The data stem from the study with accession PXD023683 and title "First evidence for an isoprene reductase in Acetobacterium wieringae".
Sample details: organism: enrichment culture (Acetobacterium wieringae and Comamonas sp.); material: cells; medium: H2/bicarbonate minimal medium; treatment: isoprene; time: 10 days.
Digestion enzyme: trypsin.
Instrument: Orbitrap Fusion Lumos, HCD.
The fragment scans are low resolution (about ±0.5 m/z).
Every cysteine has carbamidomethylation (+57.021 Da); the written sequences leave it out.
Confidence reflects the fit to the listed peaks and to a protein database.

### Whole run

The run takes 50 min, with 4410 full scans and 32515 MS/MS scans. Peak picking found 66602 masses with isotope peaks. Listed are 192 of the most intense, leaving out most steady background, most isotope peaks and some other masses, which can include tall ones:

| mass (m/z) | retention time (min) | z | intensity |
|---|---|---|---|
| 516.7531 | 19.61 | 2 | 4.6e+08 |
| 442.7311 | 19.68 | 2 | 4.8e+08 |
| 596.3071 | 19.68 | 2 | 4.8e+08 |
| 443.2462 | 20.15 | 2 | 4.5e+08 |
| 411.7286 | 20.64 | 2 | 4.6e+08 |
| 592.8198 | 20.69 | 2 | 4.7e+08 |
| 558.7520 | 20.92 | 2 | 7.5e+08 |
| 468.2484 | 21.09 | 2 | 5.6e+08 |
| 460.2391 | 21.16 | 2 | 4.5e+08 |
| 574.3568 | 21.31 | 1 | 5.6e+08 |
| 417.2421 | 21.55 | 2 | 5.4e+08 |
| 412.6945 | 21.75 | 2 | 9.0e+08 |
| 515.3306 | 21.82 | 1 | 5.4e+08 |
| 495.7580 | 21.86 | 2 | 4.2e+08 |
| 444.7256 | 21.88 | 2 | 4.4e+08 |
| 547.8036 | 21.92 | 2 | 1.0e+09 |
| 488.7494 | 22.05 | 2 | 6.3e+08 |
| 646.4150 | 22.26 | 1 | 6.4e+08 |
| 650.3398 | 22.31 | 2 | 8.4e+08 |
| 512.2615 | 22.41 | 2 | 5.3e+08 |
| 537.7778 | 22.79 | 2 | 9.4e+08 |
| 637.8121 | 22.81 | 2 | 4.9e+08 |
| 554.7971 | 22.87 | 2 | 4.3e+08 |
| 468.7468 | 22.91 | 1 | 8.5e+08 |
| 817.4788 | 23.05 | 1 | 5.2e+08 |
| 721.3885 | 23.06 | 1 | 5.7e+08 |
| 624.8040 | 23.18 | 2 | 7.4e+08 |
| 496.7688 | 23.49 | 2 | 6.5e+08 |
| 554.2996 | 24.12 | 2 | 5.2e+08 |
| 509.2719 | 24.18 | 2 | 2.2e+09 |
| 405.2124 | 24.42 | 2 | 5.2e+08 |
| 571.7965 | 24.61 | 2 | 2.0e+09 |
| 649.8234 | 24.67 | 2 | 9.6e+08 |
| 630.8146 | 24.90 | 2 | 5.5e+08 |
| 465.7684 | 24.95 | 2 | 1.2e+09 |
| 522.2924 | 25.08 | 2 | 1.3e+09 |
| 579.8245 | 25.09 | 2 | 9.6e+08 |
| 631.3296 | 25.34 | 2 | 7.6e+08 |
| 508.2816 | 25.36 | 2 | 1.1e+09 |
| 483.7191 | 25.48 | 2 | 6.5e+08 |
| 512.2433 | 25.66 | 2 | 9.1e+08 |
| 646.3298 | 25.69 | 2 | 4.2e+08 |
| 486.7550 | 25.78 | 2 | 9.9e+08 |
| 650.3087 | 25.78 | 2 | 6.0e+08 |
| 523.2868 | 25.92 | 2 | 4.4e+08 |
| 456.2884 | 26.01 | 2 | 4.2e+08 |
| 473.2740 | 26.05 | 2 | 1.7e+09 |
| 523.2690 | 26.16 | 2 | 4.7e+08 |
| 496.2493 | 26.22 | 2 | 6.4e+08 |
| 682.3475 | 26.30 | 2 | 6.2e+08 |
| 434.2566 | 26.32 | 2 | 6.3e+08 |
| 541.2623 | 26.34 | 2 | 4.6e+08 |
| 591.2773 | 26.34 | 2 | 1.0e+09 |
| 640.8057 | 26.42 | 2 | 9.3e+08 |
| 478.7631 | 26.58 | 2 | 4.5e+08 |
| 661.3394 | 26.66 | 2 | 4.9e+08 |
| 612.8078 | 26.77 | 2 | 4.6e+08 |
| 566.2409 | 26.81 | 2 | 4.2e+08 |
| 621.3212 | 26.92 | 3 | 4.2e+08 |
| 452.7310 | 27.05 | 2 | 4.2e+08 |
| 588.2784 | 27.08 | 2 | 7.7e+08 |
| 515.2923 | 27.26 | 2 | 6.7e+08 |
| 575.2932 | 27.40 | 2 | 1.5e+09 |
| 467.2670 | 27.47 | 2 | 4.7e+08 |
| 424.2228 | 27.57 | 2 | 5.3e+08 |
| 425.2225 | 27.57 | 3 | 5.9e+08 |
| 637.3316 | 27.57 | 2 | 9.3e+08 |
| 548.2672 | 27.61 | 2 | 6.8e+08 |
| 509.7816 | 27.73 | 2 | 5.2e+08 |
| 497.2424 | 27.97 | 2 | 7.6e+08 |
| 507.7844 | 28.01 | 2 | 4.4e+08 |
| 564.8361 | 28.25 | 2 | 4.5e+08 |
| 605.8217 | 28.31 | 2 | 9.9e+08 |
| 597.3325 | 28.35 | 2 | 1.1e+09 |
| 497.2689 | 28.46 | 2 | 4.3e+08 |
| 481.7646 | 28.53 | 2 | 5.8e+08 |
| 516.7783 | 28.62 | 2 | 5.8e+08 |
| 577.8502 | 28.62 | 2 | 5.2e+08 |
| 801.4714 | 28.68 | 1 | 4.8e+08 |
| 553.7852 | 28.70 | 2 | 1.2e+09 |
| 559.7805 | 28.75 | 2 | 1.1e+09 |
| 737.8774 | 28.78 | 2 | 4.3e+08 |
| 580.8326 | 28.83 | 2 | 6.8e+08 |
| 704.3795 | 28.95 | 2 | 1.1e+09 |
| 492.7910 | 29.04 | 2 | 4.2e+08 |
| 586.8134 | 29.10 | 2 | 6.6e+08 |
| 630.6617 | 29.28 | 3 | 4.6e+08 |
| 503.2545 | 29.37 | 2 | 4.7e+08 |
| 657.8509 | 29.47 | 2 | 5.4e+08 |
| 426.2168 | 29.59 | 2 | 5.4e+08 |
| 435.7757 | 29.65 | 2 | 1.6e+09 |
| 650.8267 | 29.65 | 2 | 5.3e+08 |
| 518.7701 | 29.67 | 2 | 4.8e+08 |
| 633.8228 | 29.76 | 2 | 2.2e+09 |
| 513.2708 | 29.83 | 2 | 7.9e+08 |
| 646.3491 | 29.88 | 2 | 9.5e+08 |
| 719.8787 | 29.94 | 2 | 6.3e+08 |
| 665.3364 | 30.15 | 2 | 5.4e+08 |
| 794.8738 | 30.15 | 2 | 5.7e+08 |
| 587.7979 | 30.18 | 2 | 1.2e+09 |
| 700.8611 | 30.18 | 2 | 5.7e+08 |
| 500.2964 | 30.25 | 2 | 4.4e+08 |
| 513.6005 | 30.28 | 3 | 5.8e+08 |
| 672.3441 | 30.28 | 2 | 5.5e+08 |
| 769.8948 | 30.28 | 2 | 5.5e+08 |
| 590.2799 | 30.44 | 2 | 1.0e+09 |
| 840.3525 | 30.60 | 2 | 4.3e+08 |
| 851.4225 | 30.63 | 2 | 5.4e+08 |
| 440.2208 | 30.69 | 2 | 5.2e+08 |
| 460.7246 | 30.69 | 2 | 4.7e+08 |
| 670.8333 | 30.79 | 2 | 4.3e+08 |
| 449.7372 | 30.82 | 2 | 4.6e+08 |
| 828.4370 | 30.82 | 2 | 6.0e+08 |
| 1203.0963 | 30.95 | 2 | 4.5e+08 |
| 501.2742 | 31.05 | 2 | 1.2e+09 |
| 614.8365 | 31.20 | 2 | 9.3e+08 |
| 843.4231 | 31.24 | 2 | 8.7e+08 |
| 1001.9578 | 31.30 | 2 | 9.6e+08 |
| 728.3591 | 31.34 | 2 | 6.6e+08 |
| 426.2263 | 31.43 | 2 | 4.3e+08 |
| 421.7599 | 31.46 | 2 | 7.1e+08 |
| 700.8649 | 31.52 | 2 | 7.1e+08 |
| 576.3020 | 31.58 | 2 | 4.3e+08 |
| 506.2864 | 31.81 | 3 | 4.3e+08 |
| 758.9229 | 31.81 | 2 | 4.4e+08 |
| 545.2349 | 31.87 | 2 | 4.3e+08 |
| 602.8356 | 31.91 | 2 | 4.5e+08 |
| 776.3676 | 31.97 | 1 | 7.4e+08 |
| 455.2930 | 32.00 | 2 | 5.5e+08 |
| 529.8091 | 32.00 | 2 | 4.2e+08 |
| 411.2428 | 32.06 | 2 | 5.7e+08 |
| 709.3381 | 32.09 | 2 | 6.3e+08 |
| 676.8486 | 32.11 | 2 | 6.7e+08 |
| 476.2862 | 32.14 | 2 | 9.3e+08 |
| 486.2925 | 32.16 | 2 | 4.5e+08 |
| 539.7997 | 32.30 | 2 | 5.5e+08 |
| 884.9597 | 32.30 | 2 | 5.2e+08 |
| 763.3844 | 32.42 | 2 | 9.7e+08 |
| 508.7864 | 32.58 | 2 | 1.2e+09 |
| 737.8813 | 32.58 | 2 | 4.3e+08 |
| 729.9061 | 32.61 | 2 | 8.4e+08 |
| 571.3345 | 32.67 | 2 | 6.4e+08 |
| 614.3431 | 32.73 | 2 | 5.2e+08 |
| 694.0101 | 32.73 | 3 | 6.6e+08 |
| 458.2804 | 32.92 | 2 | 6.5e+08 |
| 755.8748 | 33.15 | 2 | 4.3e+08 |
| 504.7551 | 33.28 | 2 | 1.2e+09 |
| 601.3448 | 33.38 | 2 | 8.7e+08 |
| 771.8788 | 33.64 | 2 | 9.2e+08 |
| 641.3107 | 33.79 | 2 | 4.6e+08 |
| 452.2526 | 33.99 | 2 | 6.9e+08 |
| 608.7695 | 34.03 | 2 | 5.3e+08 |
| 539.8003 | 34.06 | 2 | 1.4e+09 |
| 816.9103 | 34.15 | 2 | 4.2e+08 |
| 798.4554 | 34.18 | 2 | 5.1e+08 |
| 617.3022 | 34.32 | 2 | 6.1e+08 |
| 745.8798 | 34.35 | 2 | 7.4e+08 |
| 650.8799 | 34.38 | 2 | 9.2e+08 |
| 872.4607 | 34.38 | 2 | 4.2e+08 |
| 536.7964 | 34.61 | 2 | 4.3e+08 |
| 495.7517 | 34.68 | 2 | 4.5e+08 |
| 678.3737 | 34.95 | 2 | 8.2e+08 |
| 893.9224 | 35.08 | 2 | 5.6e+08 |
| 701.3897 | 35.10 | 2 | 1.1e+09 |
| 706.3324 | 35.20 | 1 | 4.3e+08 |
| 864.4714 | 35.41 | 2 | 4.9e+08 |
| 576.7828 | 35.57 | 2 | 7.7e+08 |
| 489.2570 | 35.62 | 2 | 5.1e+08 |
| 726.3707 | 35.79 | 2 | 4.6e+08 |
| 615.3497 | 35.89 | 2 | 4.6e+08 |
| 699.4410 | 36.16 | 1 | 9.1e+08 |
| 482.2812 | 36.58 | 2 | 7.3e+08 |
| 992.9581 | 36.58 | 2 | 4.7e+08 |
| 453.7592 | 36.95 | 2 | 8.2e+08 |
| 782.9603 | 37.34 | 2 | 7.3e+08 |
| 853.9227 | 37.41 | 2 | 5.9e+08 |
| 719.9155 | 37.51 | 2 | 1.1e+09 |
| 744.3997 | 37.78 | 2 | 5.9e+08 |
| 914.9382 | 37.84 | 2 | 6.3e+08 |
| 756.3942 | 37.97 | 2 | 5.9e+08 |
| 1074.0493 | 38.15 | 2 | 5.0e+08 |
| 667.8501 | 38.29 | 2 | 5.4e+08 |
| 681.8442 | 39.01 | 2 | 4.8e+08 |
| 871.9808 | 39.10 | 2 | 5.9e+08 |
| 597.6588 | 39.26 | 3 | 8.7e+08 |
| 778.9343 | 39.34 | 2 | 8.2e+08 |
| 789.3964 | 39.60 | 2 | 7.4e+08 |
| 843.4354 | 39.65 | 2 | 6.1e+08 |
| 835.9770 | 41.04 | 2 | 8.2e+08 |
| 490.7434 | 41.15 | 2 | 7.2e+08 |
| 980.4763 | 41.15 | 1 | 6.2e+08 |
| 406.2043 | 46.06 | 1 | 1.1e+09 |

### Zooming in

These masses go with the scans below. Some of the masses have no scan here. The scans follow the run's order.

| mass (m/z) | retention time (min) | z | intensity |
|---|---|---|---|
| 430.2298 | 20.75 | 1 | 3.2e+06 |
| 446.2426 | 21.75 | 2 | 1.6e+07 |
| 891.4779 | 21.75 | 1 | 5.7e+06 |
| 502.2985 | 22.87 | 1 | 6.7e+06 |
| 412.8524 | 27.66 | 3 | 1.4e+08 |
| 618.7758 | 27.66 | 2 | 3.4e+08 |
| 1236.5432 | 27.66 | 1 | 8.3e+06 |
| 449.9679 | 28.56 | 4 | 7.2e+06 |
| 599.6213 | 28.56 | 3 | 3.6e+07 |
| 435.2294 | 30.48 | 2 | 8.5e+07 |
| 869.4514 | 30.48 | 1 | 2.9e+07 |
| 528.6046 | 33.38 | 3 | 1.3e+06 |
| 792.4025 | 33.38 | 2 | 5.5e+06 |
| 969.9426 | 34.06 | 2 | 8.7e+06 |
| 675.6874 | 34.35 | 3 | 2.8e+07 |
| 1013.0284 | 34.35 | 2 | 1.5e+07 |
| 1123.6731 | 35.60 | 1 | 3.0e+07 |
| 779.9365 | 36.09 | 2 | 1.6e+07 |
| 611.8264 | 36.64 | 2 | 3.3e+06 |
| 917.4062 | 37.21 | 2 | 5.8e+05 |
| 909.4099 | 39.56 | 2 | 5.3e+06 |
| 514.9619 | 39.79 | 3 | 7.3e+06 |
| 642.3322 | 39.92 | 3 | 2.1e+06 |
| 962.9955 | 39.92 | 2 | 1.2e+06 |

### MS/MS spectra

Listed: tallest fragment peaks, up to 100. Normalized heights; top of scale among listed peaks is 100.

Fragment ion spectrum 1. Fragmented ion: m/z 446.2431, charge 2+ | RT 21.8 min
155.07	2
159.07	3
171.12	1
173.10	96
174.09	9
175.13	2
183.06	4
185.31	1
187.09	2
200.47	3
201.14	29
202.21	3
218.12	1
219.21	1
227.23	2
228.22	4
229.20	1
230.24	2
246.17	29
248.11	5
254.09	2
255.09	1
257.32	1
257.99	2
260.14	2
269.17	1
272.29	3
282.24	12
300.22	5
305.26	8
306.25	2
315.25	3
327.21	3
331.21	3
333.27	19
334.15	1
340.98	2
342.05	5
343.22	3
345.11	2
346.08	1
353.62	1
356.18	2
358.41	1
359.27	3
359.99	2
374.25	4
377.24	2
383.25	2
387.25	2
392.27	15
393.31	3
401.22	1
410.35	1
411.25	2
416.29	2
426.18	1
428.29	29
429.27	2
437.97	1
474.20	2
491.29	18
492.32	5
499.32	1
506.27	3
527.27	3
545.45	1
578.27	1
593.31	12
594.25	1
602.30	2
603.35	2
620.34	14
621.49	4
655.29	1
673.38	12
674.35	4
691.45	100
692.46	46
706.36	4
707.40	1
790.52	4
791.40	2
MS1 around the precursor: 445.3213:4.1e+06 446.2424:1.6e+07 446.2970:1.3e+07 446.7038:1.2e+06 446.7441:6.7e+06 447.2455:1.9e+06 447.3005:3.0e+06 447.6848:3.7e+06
Ions assigned: a2 (173.10) | b2-18 (183.06) | b2 (201.14) | y5^2 (246.17) | y2 (248.11) | b3-18 (254.09) | b3 (272.29) | y3 (305.26) | y4-18 (374.25) | y4 (392.27) | y4 iso1 (393.31) | y5 (491.29) | y5 iso1 (492.32) | y6-18 (602.30) | y6 (620.34) | y6 iso1 (621.49) | y7-18 (673.38) | y7 (691.45) | y7 iso1 (692.46) | y8 (790.52) | y8 iso1 (791.40)
Likeliest peptide: TVAEVSGTK
Certainty: very strong, 99%

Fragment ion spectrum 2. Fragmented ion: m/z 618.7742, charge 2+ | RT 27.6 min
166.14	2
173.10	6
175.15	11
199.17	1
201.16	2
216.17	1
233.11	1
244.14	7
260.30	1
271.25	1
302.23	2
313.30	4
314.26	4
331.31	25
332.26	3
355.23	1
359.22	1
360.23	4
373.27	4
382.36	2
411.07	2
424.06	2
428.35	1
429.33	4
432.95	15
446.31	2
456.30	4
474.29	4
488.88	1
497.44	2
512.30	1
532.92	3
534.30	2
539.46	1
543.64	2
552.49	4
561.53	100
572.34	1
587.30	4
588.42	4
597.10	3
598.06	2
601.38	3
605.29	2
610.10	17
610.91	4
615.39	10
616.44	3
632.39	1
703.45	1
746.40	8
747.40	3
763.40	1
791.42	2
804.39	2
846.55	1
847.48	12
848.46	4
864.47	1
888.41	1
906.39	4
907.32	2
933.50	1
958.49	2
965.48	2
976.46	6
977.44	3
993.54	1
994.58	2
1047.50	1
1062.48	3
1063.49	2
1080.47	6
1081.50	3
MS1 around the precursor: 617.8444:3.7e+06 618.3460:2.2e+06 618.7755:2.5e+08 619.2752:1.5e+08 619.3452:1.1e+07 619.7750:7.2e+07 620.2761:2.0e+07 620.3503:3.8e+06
Ions assigned: b2 (173.10) | y1 (175.15) | b3 (244.14) | y2-18 (313.30) | y2 (331.31) | b4 (373.27) | y3-17 (429.33) | y6^2 (432.95) | b5-18 (456.30) | b5 (474.29) | y7^2 (497.44) | y8^2 (532.92) | y9^2 (561.53) | b6-18 (587.30) | b6 (605.29) | precursor-18^2 (610.10) | y4-17 (615.39) | y4-17 iso1 (616.44) | y5-17 (746.40) | y5-17 iso1 (747.40) | b7 (791.42) | y6-17 (847.48) | y6-17 iso1 (848.46) | b8 (906.39) | b8 iso1 (907.32) | y7-17 (976.46) | y7-17 iso1 (977.44) | b9 (1062.48) | b9 iso1 (1063.49)
Likeliest peptide: DGAETMWDRR
Certainty: very strong, 99%

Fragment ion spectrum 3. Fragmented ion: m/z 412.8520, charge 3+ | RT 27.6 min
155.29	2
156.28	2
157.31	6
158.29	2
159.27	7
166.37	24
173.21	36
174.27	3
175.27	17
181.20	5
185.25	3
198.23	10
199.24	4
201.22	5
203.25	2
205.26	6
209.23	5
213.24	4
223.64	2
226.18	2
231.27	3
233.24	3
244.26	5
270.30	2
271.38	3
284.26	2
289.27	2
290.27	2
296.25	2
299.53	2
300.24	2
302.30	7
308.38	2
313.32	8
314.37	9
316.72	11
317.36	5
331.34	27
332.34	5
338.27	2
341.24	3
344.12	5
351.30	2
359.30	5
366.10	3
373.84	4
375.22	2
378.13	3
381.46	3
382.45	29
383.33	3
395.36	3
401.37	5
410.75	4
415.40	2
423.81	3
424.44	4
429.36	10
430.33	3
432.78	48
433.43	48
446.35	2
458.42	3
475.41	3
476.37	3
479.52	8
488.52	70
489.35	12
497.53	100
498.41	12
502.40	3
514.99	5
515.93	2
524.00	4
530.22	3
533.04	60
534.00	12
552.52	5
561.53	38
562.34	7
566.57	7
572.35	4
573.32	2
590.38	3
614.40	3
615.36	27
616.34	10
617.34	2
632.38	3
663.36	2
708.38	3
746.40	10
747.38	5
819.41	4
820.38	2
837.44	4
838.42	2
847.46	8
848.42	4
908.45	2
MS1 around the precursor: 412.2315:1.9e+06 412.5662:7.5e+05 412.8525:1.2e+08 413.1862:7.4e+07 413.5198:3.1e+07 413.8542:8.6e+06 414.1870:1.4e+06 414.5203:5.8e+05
The same neutral mass as scan 2, at another charge and at about the same time. Shared peaks include that scan's b2, b3, y1, y2, y6^2, y7^2, y8^2 and y9^2.
Ions assigned: Imm-W (159.27) | y2^2 (166.37) | b2 (173.21) | y1 (175.27) | b3 (244.26) | y2-18 (313.32) | y2-17 (314.37) | y4^2 (316.72) | y2 (331.34) | y5^2 (382.45) | y3-17 (429.36) | y3-17 iso1 (430.33) | y6^2 (432.78) | y3 (446.35) | y7-18^2 (488.52) | y7^2 (497.53) | y8^2 (533.04) | y9^2 (561.53) | y4-17 (615.36) | y4-17 iso1 (616.34) | y4 (632.38) | y5-17 (746.40) | y5-17 iso1 (747.38)
Likeliest peptide: DGAETMWDRR
Certainty: very strong, 99%

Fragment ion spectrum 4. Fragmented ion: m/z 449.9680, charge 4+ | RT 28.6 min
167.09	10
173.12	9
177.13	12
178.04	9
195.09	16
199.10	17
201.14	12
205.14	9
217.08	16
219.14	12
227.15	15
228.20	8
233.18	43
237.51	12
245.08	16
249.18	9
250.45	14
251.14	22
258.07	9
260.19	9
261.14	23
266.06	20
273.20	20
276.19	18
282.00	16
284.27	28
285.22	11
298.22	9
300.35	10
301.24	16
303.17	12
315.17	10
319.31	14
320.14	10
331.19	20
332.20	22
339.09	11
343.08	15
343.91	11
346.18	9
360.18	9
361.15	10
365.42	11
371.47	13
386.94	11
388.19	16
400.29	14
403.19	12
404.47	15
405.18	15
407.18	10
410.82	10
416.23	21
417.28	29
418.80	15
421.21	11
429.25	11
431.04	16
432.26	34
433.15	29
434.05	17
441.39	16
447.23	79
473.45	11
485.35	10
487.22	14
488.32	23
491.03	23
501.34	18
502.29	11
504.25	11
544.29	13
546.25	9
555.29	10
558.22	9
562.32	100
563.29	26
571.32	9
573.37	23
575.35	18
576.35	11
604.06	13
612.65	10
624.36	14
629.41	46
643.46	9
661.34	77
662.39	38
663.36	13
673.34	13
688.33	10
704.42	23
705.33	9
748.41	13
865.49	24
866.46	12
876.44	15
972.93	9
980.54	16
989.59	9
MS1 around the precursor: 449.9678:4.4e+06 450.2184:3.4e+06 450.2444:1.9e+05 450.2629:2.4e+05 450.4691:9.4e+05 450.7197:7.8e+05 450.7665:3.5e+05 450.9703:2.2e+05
Ions assigned: y2 (284.27) | y3-18 (429.25) | y3 (447.23) | b4-17 (485.35) | y8^2 (491.03) | y4-18 (544.29) | y9^2 or b5-18 (555.29) | y4 (562.32) | y4 iso1 (563.29) | b5 (573.37) | y5 (661.34) | y5 iso1 (662.39) | b6 (688.33) | y7 (865.49) | y7 iso1 (866.46) | y8 (980.54) | b9 (989.59)
Likeliest peptide: LKPYADEDGFVDYHK
Certainty: very strong, 99%

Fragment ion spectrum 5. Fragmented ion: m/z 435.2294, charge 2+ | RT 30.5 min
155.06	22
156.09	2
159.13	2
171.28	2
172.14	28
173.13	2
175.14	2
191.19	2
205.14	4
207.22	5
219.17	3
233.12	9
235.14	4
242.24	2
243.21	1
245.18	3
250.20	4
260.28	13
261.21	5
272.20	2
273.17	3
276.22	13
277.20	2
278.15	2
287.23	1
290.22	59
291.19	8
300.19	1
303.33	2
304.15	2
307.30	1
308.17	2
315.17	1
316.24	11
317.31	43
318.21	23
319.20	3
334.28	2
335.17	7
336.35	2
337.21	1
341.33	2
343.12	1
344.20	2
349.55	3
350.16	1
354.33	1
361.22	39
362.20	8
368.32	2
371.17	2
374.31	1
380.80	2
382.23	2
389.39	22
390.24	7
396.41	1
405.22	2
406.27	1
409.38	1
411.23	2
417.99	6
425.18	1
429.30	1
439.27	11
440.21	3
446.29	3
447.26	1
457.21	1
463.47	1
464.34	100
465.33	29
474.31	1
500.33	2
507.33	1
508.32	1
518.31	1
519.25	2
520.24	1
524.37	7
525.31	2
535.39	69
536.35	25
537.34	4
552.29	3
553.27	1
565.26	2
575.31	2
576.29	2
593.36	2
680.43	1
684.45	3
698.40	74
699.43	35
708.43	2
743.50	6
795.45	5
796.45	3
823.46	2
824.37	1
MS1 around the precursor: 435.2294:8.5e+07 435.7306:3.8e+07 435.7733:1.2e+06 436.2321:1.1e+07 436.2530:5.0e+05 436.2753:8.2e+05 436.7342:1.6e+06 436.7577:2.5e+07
Ions assigned: b2-17 (155.06) | b2 (172.14) | y4^2 (233.12) | y2-18 (242.24) | y2 (260.28) | y3 (317.31) | b3 (335.17) | y4-18 (446.29) | y4-18 iso1 (447.26) | y4 (464.34) | y4 iso1 (465.33) | y5 (535.39) | y5 iso1 (536.35) | b6-17 (593.36) | y6 (698.40) | y6 iso1 (699.43) | y7-17 (795.45) | y7-17 iso1 (796.45)
Likeliest peptide: GNYAFGIK
Certainty: very strong, 99%

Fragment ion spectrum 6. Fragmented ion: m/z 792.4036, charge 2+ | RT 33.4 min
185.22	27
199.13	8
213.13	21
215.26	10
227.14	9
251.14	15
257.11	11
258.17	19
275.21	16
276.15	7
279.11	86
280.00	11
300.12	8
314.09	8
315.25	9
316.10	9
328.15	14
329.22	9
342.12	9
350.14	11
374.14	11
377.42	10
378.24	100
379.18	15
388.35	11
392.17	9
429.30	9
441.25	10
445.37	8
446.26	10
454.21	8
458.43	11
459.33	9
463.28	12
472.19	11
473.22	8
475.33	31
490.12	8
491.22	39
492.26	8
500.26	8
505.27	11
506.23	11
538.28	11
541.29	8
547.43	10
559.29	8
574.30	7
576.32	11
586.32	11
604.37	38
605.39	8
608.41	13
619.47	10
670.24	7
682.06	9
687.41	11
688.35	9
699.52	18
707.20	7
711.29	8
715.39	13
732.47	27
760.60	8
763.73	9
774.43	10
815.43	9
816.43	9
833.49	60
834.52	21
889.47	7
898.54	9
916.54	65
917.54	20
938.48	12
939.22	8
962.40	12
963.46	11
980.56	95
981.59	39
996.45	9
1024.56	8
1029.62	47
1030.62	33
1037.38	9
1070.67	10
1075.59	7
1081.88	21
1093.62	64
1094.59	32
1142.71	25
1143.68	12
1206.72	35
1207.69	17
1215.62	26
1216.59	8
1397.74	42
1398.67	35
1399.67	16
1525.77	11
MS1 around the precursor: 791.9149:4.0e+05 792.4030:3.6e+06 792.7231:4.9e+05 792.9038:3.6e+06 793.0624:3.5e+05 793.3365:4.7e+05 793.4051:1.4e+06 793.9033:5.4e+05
Ions assigned: a2 (251.14) | y2-17 (258.17) | y2 (275.21) | b2 (279.11) | a3 (350.14) | b3 (378.24) | b3 iso1 (379.18) | y3 (388.35) | a4 (463.28) | y4 (475.33) | b4 (491.22) | b4 iso1 (492.26) | y9^2 (547.43) | a5 (576.32) | b5-18 or y5-18 (586.32) | y5 or b5 (604.37) | y6-17 (715.39) | y6 (732.47) | y7-18 (815.43) | y7 (833.49) | y7 iso1 (834.52) | y8 (980.56) | y8 iso1 (981.59) | y9-18 (1075.59) | y9 (1093.62) | y9 iso1 (1094.59) | y10 (1206.72) | y10 iso1 (1207.69)
Likeliest peptide: YDVLIM[+15.9949]TQESLQK
Certainty: very strong, 99%

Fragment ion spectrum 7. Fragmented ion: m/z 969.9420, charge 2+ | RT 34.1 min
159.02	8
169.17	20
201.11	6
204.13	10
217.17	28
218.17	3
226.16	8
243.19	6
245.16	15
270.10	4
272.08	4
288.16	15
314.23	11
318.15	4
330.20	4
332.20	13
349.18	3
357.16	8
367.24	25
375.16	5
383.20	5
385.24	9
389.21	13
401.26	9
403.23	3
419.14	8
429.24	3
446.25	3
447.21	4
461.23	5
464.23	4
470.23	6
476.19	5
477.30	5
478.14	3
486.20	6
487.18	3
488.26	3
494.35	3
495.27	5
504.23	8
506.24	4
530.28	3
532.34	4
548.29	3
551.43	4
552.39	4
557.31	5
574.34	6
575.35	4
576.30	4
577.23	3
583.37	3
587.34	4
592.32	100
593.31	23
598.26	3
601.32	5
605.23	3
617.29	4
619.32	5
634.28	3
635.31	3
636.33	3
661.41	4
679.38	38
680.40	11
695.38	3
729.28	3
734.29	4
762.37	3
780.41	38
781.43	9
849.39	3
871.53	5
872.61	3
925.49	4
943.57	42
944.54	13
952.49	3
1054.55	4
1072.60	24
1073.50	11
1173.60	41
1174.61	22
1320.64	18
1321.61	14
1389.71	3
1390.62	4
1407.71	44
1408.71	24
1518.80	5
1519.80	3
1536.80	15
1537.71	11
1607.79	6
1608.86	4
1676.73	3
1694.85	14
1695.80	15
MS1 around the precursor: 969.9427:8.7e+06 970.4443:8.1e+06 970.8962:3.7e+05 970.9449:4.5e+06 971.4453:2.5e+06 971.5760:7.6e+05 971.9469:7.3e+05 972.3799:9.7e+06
Ions assigned: y2 (204.13) | a2 (217.17) | b2 (245.16) | b3-18 (314.23) | b3 (332.20) | y3-18 (349.18) | y3 (367.24) | a4 (375.16) | b4-18 (385.24) | b4 (403.23) | y4-18 (477.30) | y4 (495.27) | a5 (504.23) | b5 (532.34) | y5-18 (574.34) | y10^2 (587.34) | y5 (592.32) | y5 iso1 (593.31) | b6-18 (601.32) | b6 (619.32) | y6-18 (661.41) | y6 (679.38) | y6 iso1 (680.40) | y7-18 (762.37) | y7 (780.41) | y7 iso1 (781.43) | b8-18 (849.39) | y8-18 (925.49) | y8 (943.57) | y8 iso1 (944.54) | y9-18 (1054.55) | y9 (1072.60) | y9 iso1 (1073.50) | y10 (1173.60) | y10 iso1 (1174.61) | y11 (1320.64) | y11 iso1 (1321.61) | y12-18 (1389.71) | y12-17 (1390.62) | y12 (1407.71) | y12 iso1 (1408.71) | y13-18 (1518.80) | y13-18 iso1 (1519.80) | y13 (1536.80) | y13 iso1 (1537.71) | y14 (1607.79) | y14 iso1 (1608.86) | y15-18 (1676.73) | y15 (1694.85) | y15 iso1 (1695.80)
Likeliest peptide: LMSAESFTEYTSPQYGK
Certainty: very strong, 99%

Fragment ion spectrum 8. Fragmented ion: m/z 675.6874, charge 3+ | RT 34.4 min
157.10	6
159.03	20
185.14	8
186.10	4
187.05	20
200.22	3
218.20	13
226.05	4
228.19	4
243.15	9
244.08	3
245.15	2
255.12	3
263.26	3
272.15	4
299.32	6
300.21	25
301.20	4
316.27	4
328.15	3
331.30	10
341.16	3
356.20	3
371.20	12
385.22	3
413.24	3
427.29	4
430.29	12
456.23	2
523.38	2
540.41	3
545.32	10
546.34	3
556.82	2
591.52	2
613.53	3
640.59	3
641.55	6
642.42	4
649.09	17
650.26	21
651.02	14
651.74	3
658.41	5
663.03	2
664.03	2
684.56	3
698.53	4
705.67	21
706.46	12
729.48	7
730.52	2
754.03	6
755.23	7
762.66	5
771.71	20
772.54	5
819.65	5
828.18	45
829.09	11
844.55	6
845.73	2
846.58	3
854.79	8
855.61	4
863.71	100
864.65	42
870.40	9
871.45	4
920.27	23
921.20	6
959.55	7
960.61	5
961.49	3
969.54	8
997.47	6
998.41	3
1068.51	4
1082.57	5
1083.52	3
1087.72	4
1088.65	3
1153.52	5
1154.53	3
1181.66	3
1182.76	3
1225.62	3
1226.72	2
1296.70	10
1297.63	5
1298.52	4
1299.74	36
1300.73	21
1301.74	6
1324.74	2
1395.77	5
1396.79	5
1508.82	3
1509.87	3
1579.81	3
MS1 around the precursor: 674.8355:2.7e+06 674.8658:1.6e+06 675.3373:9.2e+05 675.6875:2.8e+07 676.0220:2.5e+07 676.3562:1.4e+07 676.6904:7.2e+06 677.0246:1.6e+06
Ions assigned: a2 (159.03) | b2 (187.05) | y2-18 (200.22) | y2 (218.20) | a3 (272.15) | b3 (300.21) | y3 (331.30) | b4 (371.20) | y4 (430.29) | y5 (545.32) | y5 iso1 (546.34) | b11^2 (591.52) | b12^2 (649.09) | y12^2 (650.26) | y6 (658.41) | b13^2 (684.56) | y13-18^2 (705.67) | y7 (729.48) | y7 iso1 (730.52) | y14^2 (771.71) | y15^2 (828.18) | y8 (844.55) | y8 iso1 (845.73) | y16^2 (863.71) | y17^2 (920.27) | y9 (959.55) | y9 iso1 (960.61) | y10 (1087.72) | y10 iso1 (1088.65) | b11 (1181.66) | b11 iso1 (1182.76) | b12 (1296.70) | b12 iso1 (1297.63) | y12 (1299.74) | y12 iso1 (1300.73)
Likeliest peptide: DAIALNQPDKDDAIDVLAK
Certainty: very strong, 99%

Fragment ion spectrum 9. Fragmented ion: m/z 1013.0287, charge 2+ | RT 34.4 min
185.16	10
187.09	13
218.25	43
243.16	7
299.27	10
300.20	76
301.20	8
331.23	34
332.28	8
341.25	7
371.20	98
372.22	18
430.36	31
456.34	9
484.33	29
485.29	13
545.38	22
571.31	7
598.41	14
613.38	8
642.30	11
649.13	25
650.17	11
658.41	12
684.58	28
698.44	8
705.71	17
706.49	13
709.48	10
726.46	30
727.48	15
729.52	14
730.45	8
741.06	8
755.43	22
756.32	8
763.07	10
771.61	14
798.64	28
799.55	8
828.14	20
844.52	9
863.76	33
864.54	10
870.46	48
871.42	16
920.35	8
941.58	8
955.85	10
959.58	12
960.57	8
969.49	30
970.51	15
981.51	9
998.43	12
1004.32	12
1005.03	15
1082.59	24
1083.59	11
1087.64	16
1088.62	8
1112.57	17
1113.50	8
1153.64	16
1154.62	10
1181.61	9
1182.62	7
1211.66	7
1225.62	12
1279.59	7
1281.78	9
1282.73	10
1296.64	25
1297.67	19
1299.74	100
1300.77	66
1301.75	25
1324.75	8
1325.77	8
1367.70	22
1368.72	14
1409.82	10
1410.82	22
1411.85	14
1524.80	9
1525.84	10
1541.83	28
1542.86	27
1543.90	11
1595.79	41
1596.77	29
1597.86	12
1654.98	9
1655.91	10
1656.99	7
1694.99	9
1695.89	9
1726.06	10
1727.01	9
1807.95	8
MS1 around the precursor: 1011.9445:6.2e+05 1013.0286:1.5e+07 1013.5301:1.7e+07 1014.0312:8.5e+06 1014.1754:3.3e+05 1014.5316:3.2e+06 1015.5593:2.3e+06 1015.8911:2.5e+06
Same neutral mass as scan 8, at another charge and at about the same time. The peaks in common include scan 8's y7, y8, y9, y10, y12, y14^2, y15^2 and y16^2.
Ions assigned: b2 (187.09) | y2 (218.25) | b3 (300.20) | y3 (331.23) | b4 (371.20) | b4 iso1 (372.22) | y4 (430.36) | a5 (456.34) | b5 (484.33) | b5 iso1 (485.29) | y5 (545.38) | b6 (598.41) | y6 (658.41) | a7 (698.44) | b7-17 (709.48) | b7 (726.46) | b7 iso1 (727.48) | y7 (729.52) | y7 iso1 (730.45) | b14^2 (741.06) | y14^2 (771.61) | y15^2 (828.14) | y8 (844.52) | y16^2 (863.76) | y9-18 (941.58) | y18^2 (955.85) | y9 (959.58) | y9 iso1 (960.57) | precursor-18^2 (1004.32) | y10 (1087.64) | y10 iso1 (1088.62) | a11 (1153.64) | b11 (1181.61) | b11 iso1 (1182.62) | b12-17 (1279.59) | y12-17 (1282.73) | b12 (1296.64) | b12 iso1 (1297.67) | y12 (1299.74) | y12 iso1 (1300.77) | b13 (1367.70) | b13 iso1 (1368.72) | y13-18 (1409.82) | y14-17 (1524.80) | y14-17 iso1 (1525.84) | y14 (1541.83) | y14 iso1 (1542.86) | b15 (1595.79) | b15 iso1 (1596.77) | y15 (1654.98) | y15 iso1 (1655.91) | b16 (1694.99) | b16 iso1 (1695.89) | y16 (1726.06) | y16 iso1 (1727.01) | b17 (1807.95)
Likeliest peptide: DAIALNQPDKDDAIDVLAK
Certainty: very strong, 99%

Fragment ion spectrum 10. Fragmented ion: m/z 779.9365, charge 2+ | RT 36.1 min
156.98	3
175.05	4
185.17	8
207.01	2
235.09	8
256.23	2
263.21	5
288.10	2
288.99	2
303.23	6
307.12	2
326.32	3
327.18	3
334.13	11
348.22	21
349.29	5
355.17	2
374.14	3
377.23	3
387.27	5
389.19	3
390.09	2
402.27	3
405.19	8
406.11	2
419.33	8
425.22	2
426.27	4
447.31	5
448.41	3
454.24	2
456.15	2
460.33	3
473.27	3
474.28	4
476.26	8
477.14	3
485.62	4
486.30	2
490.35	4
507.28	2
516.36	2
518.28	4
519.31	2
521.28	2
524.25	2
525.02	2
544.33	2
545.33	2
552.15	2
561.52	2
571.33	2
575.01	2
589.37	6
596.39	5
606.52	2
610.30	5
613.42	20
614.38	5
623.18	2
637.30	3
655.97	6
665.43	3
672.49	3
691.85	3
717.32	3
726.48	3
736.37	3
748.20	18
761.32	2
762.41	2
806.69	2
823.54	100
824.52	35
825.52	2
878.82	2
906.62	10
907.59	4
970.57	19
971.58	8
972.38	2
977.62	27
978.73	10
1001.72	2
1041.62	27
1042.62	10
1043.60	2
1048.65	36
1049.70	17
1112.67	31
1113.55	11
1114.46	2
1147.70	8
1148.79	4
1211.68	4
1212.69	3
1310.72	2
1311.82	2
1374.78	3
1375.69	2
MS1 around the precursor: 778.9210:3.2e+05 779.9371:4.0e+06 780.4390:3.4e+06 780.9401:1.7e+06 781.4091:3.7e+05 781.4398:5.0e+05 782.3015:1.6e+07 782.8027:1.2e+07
Ions assigned: y1 (175.05) | b2 (185.17) | y2 (288.10) | b3 (348.22) | y3 (387.27) | a4 (419.33) | b4 (447.31) | a5 (490.35) | y4 (516.36) | b5 (518.28) | y9^2 (521.28) | b6-18 (571.33) | b6 (589.37) | y5-17 (596.39) | y5 (613.42) | y5 iso1 (614.38) | y6 (726.48) | b7 (736.37) | y7 (823.54) | y7 iso1 (824.52) | y8 (970.57) | y8 iso1 (971.58) | y9 (1041.62) | y9 iso1 (1042.62) | y10 (1112.67) | y10 iso1 (1113.55) | y11 (1211.68) | y11 iso1 (1212.69) | y12 (1374.78) | y12 iso1 (1375.69)
Likeliest peptide: IAYVAAM[+15.9949]PIPEVIR
Certainty: very strong, 99%

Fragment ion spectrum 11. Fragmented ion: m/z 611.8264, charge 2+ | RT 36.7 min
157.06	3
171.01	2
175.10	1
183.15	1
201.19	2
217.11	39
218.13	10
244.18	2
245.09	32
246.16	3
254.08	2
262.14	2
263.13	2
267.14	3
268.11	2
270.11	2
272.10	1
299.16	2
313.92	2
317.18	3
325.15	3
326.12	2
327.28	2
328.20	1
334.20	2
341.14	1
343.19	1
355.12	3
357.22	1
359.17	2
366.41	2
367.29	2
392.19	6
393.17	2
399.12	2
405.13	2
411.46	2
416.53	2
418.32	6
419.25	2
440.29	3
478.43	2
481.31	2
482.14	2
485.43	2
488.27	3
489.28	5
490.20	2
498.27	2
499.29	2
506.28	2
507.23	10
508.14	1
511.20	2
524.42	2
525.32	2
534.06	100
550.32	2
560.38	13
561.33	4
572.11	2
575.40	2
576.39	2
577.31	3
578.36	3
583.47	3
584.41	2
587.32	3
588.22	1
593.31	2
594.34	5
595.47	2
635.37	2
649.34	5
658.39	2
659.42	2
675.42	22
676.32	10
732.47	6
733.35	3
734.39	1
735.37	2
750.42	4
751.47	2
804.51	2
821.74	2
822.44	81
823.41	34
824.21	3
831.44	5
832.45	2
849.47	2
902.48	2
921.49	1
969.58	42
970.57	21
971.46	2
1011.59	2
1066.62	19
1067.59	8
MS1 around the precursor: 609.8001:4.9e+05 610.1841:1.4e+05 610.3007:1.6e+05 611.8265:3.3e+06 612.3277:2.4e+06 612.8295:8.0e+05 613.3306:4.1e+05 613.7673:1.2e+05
Ions assigned: b2 (157.06) | y2-17 (201.19) | b3 (254.08) | y3-18 (299.16) | y3 (317.18) | y4 (418.32) | y4 iso1 (419.25) | y9^2 (485.43) | y5 (489.28) | y5 iso1 (490.20) | y10^2 (534.06) | y6 (560.38) | y6 iso1 (561.33) | y11^2 (583.47) | a6 (635.37) | y7 (675.42) | y7 iso1 (676.32) | y8 (822.44) | y8 iso1 (823.41) | y9 (969.58) | y9 iso1 (970.57) | y10 (1066.62) | y10 iso1 (1067.59)
Likeliest peptide: GVPFFDAATVAK
Certainty: very strong, 99%

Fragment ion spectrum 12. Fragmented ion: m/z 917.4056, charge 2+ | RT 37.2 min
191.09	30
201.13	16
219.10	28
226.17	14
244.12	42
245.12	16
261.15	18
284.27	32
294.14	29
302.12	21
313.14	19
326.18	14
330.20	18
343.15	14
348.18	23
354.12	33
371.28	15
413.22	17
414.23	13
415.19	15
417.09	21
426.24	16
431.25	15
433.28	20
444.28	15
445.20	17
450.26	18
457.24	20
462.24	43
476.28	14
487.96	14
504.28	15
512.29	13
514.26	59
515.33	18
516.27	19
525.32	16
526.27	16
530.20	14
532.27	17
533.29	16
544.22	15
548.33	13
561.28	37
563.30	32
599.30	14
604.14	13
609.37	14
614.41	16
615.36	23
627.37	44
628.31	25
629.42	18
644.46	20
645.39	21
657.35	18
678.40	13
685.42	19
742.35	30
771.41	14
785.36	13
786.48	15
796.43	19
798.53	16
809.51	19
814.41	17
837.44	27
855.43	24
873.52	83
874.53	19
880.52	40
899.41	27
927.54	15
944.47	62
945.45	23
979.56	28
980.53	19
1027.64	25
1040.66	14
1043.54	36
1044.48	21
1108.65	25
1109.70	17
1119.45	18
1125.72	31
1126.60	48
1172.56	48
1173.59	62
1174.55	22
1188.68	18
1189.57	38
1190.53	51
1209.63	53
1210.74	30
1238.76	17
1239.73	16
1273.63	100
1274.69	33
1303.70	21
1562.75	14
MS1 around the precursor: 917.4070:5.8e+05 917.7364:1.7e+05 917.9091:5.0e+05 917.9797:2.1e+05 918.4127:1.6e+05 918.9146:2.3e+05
Ions assigned: a2 (191.09) | b2-18 (201.13) | b2 (219.10) | y2 (294.14) | b3-18 (330.20) | b3 (348.18) | b4-18 (444.28) | b4-17 (445.20) | y3 (457.24) | b4 (462.24) | y4 (514.26) | y4 iso1 (515.33) | b5-17 (544.22) | b5 (561.28) | y5-18 (609.37) | y5 (627.37) | b6-17 (645.39) | y6 (742.35) | y7-18 (855.43) | y7 (873.52) | y7 iso1 (874.53) | y8 (944.47) | y8 iso1 (945.45) | y9 (1043.54) | y9 iso1 (1044.48) | y10 (1172.56) | b11-18 (1189.57) | b11-17 (1190.53) | y11 (1273.63) | y11 iso1 (1274.69)
Likeliest peptide: SMENVTEVAMDLGYM[+15.9949]K
Certainty: very strong, 99%

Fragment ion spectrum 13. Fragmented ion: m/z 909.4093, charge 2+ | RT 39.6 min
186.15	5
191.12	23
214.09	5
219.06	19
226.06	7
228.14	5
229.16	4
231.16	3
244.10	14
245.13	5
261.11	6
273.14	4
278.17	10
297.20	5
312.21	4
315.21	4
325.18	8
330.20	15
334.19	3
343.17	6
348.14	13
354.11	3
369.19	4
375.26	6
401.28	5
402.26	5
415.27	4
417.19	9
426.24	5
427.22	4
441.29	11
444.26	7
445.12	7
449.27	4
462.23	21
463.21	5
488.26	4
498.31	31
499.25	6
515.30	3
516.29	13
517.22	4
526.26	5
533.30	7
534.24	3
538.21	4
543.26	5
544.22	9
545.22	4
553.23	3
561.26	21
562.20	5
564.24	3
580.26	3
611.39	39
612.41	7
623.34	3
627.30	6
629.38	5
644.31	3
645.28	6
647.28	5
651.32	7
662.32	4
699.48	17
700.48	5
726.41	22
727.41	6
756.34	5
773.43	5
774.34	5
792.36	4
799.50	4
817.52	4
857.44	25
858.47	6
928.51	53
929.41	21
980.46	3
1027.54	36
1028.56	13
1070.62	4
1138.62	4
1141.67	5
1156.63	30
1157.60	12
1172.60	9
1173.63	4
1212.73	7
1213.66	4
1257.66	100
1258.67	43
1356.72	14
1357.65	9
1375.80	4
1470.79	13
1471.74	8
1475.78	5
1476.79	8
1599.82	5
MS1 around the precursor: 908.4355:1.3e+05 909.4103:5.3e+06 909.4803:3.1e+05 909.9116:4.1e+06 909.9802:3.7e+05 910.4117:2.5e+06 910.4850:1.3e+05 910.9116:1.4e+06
Against scan 12, this peptide measures about 15.99 Da lighter. The peaks in common include that scan's b2, b3, b4 and b5. Shifted by that mass: that scan's y2 to 278.17, y3 to 441.29, y4 to 498.31, y5 to 611.39, y6 to 726.41.
Ions assigned: a2 (191.12) | b2 (219.06) | y2-17 (261.11) | y2 (278.17) | b3-18 (330.20) | b3 (348.14) | y3 (441.29) | b4-18 (444.26) | b4-17 (445.12) | b4 (462.23) | b4 iso1 (463.21) | y4 (498.31) | y4 iso1 (499.25) | a5 (533.30) | b5-18 (543.26) | b5-17 (544.22) | b5-17 iso1 (545.22) | b5 (561.26) | b5 iso1 (562.20) | y5 (611.39) | y5 iso1 (612.41) | y11^2 (629.38) | b6-18 (644.31) | b6-17 (645.28) | b6 (662.32) | y6 (726.41) | y6 iso1 (727.41) | b7-18 (773.43) | b7-17 (774.34) | y7 (857.44) | y7 iso1 (858.47) | y8 (928.51) | y8 iso1 (929.41) | y9 (1027.54) | y9 iso1 (1028.56) | y10-18 (1138.62) | y10 (1156.63) | y10 iso1 (1157.60) | y11 (1257.66) | y11 iso1 (1258.67) | y12 (1356.72) | y12 iso1 (1357.65) | y13 (1470.79) | y13 iso1 (1471.74) | y14 (1599.82)
Likeliest peptide: SMENVTEVAMDLGYMK
Certainty: very strong, 99%

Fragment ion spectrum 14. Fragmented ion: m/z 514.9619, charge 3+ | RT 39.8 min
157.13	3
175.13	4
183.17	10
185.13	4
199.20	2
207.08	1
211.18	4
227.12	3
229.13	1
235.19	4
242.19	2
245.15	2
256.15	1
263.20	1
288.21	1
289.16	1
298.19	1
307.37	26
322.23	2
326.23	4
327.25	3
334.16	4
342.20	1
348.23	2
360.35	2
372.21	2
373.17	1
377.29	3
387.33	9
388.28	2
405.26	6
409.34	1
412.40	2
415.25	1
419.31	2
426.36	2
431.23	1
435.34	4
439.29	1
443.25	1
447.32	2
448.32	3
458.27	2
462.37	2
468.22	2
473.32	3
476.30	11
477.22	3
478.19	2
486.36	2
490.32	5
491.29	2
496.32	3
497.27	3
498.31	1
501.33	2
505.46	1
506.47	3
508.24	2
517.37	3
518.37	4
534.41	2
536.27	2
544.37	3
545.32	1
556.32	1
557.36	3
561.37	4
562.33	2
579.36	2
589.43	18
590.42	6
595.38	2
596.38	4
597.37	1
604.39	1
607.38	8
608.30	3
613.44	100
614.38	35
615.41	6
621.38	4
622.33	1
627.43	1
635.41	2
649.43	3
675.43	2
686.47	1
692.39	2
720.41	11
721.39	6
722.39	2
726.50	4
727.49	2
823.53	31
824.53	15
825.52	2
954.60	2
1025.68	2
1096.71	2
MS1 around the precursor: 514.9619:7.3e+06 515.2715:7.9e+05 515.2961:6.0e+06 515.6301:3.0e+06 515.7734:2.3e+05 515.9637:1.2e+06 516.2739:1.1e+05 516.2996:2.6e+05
Against scan 10, the neutral mass is about 15.99 Da lighter. Recurring here: that scan's b3, b5, b6, y1, y3, y5, y6 and y7. Shifted by that mass: that scan's b7 to 720.41, y8 to 954.60, y10 to 1096.71.
Ions assigned: y1 (175.13) | b2 (185.13) | y5^2 (307.37) | b3 (348.23) | y3 (387.33) | y3 iso1 (388.28) | b5 (518.37) | b6 (589.43) | b6 iso1 (590.42) | y5-18 (595.38) | y5-17 (596.38) | y5-17 iso1 (597.37) | y5 (613.44) | y5 iso1 (614.38) | b7 (720.41) | b7 iso1 (721.39) | y6 (726.50) | y6 iso1 (727.49) | y7 (823.53) | y7 iso1 (824.53) | y8 (954.60) | y10 (1096.71)
Likeliest peptide: IAYVAAMPIPEVIR
Certainty: very strong, 99%

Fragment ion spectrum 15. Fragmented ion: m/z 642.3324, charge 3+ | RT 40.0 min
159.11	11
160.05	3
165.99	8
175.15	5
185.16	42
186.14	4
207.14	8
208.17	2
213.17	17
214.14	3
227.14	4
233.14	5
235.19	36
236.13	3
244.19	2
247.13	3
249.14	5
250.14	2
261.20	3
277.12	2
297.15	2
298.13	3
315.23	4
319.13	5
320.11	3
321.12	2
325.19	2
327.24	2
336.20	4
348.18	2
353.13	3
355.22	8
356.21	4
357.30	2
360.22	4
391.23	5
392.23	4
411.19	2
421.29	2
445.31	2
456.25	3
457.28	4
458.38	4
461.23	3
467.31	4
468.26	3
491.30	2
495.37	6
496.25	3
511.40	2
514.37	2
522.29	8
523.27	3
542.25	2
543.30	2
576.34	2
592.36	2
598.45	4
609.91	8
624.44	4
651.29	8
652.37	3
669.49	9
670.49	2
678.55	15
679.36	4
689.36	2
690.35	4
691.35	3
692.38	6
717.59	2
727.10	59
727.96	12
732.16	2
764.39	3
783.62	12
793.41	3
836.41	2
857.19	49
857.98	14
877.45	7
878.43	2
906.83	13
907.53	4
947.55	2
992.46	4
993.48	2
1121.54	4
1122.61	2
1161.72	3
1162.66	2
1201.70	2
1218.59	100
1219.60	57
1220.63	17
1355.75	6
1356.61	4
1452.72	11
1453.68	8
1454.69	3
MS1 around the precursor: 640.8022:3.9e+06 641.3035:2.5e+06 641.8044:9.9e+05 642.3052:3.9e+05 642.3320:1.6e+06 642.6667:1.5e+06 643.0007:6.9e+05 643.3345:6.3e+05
Ions assigned: y1 (175.15) | a2 (185.16) | b2 (213.17) | b3 (360.22) | y3 (421.29) | b8^2 (467.31) | y4 (522.29) | y4 iso1 (523.27) | y10^2 (609.91) | y5 (651.29) | y5 iso1 (652.37) | y11-18^2 (669.49) | y11^2 (678.55) | y12^2 (727.10) | y6 (764.39) | y13^2 (783.62) | y14^2 (857.19) | y7 (877.45) | y7 iso1 (878.43) | y15^2 (906.83) | y8 (992.46) | y8 iso1 (993.48) | y9 (1121.54) | y9 iso1 (1122.61) | b10 (1161.72) | b10 iso1 (1162.66) | y10 (1218.59) | y10 iso1 (1219.60) | y11 (1355.75) | y11 iso1 (1356.61) | y12 (1452.72) | y12 iso1 (1453.68)
Likeliest peptide: IVFLPHPEDLIETMDR
Certainty: very strong, 99%

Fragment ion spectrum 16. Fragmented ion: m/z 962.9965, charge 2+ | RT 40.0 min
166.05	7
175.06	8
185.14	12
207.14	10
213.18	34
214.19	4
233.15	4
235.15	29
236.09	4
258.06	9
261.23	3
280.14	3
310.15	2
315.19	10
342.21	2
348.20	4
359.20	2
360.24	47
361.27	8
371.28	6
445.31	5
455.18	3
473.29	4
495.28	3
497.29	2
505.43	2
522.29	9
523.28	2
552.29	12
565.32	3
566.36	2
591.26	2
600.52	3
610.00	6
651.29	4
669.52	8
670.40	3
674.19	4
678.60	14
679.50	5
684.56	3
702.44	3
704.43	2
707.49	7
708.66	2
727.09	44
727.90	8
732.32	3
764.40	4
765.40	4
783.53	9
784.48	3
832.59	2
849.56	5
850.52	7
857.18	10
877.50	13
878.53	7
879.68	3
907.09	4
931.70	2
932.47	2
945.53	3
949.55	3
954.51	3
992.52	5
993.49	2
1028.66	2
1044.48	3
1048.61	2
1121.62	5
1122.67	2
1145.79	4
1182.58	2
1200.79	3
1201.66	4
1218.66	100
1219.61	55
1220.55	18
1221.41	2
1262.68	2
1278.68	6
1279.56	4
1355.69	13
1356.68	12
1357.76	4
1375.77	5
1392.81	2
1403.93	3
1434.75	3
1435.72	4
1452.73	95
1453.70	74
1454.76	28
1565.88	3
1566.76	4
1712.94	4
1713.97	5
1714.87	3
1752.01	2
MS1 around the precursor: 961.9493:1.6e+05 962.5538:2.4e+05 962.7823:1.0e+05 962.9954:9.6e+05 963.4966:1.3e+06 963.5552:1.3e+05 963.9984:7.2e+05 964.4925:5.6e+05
The same neutral mass as scan 15, at another charge and at about the same time. Shared peaks include that scan's y9, y10, y11, y11^2, y12, y12^2, y13^2 and y14^2.
Ions assigned: y1 (175.06) | a2 (185.14) | b2 (213.18) | b3-18 (342.21) | b3 (360.24) | b3 iso1 (361.27) | a4 (445.31) | b4 (473.29) | y4 (522.29) | y4 iso1 (523.28) | y9-18^2 or b5-18 (552.29) | y5 (651.29) | y11-18^2 (669.52) | y11^2 (678.60) | b6 (707.49) | b6 iso1 (708.66) | y12^2 (727.09) | y6 (764.40) | y13^2 (783.53) | y14^2 (857.18) | y7 (877.50) | y7 iso1 (878.53) | y8 (992.52) | y8 iso1 (993.49) | b9 (1048.61) | y9 (1121.62) | y9 iso1 (1122.67) | y10-17 (1201.66) | y10 (1218.66) | y10 iso1 (1219.61) | y11 (1355.69) | y11 iso1 (1356.68) | a12 (1375.77) | b12 (1403.93) | y12-18 (1434.75) | y12-17 (1435.72) | y12 (1452.73) | y12 iso1 (1453.70) | y13 (1565.88) | y14 (1712.94) | y14 iso1 (1713.97)
Likeliest peptide: IVFLPHPEDLIETMDR
Certainty: very strong, 99%

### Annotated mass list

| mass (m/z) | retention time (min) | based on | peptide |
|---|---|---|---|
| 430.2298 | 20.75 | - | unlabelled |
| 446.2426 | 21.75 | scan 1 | TVAEVSGTK |
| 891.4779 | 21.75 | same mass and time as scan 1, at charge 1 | TVAEVSGTK |
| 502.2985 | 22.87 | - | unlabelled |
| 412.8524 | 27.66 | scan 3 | DGAETMWDRR |
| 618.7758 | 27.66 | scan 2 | DGAETMWDRR |
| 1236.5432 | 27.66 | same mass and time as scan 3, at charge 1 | DGAETMWDRR |
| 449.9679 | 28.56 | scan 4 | LKPYADEDGFVDYHK |
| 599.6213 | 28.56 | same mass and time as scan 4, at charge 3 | LKPYADEDGFVDYHK |
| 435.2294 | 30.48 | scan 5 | GNYAFGIK |
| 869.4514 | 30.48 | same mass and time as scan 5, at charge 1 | GNYAFGIK |
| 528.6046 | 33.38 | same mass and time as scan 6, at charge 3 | YDVLIM[+15.9949]TQESLQK |
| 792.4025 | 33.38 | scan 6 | YDVLIM[+15.9949]TQESLQK |
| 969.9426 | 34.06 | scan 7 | LMSAESFTEYTSPQYGK |
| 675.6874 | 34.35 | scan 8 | DAIALNQPDKDDAIDVLAK |
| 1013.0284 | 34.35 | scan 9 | DAIALNQPDKDDAIDVLAK |
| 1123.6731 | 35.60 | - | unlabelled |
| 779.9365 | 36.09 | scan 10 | IAYVAAM[+15.9949]PIPEVIR |
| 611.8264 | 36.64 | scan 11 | GVPFFDAATVAK |
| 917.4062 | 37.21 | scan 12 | SMENVTEVAMDLGYM[+15.9949]K |
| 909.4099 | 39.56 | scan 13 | SMENVTEVAMDLGYMK |
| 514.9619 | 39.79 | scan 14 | IAYVAAMPIPEVIR |
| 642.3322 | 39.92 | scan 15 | IVFLPHPEDLIETMDR |
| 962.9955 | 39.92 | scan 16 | IVFLPHPEDLIETMDR |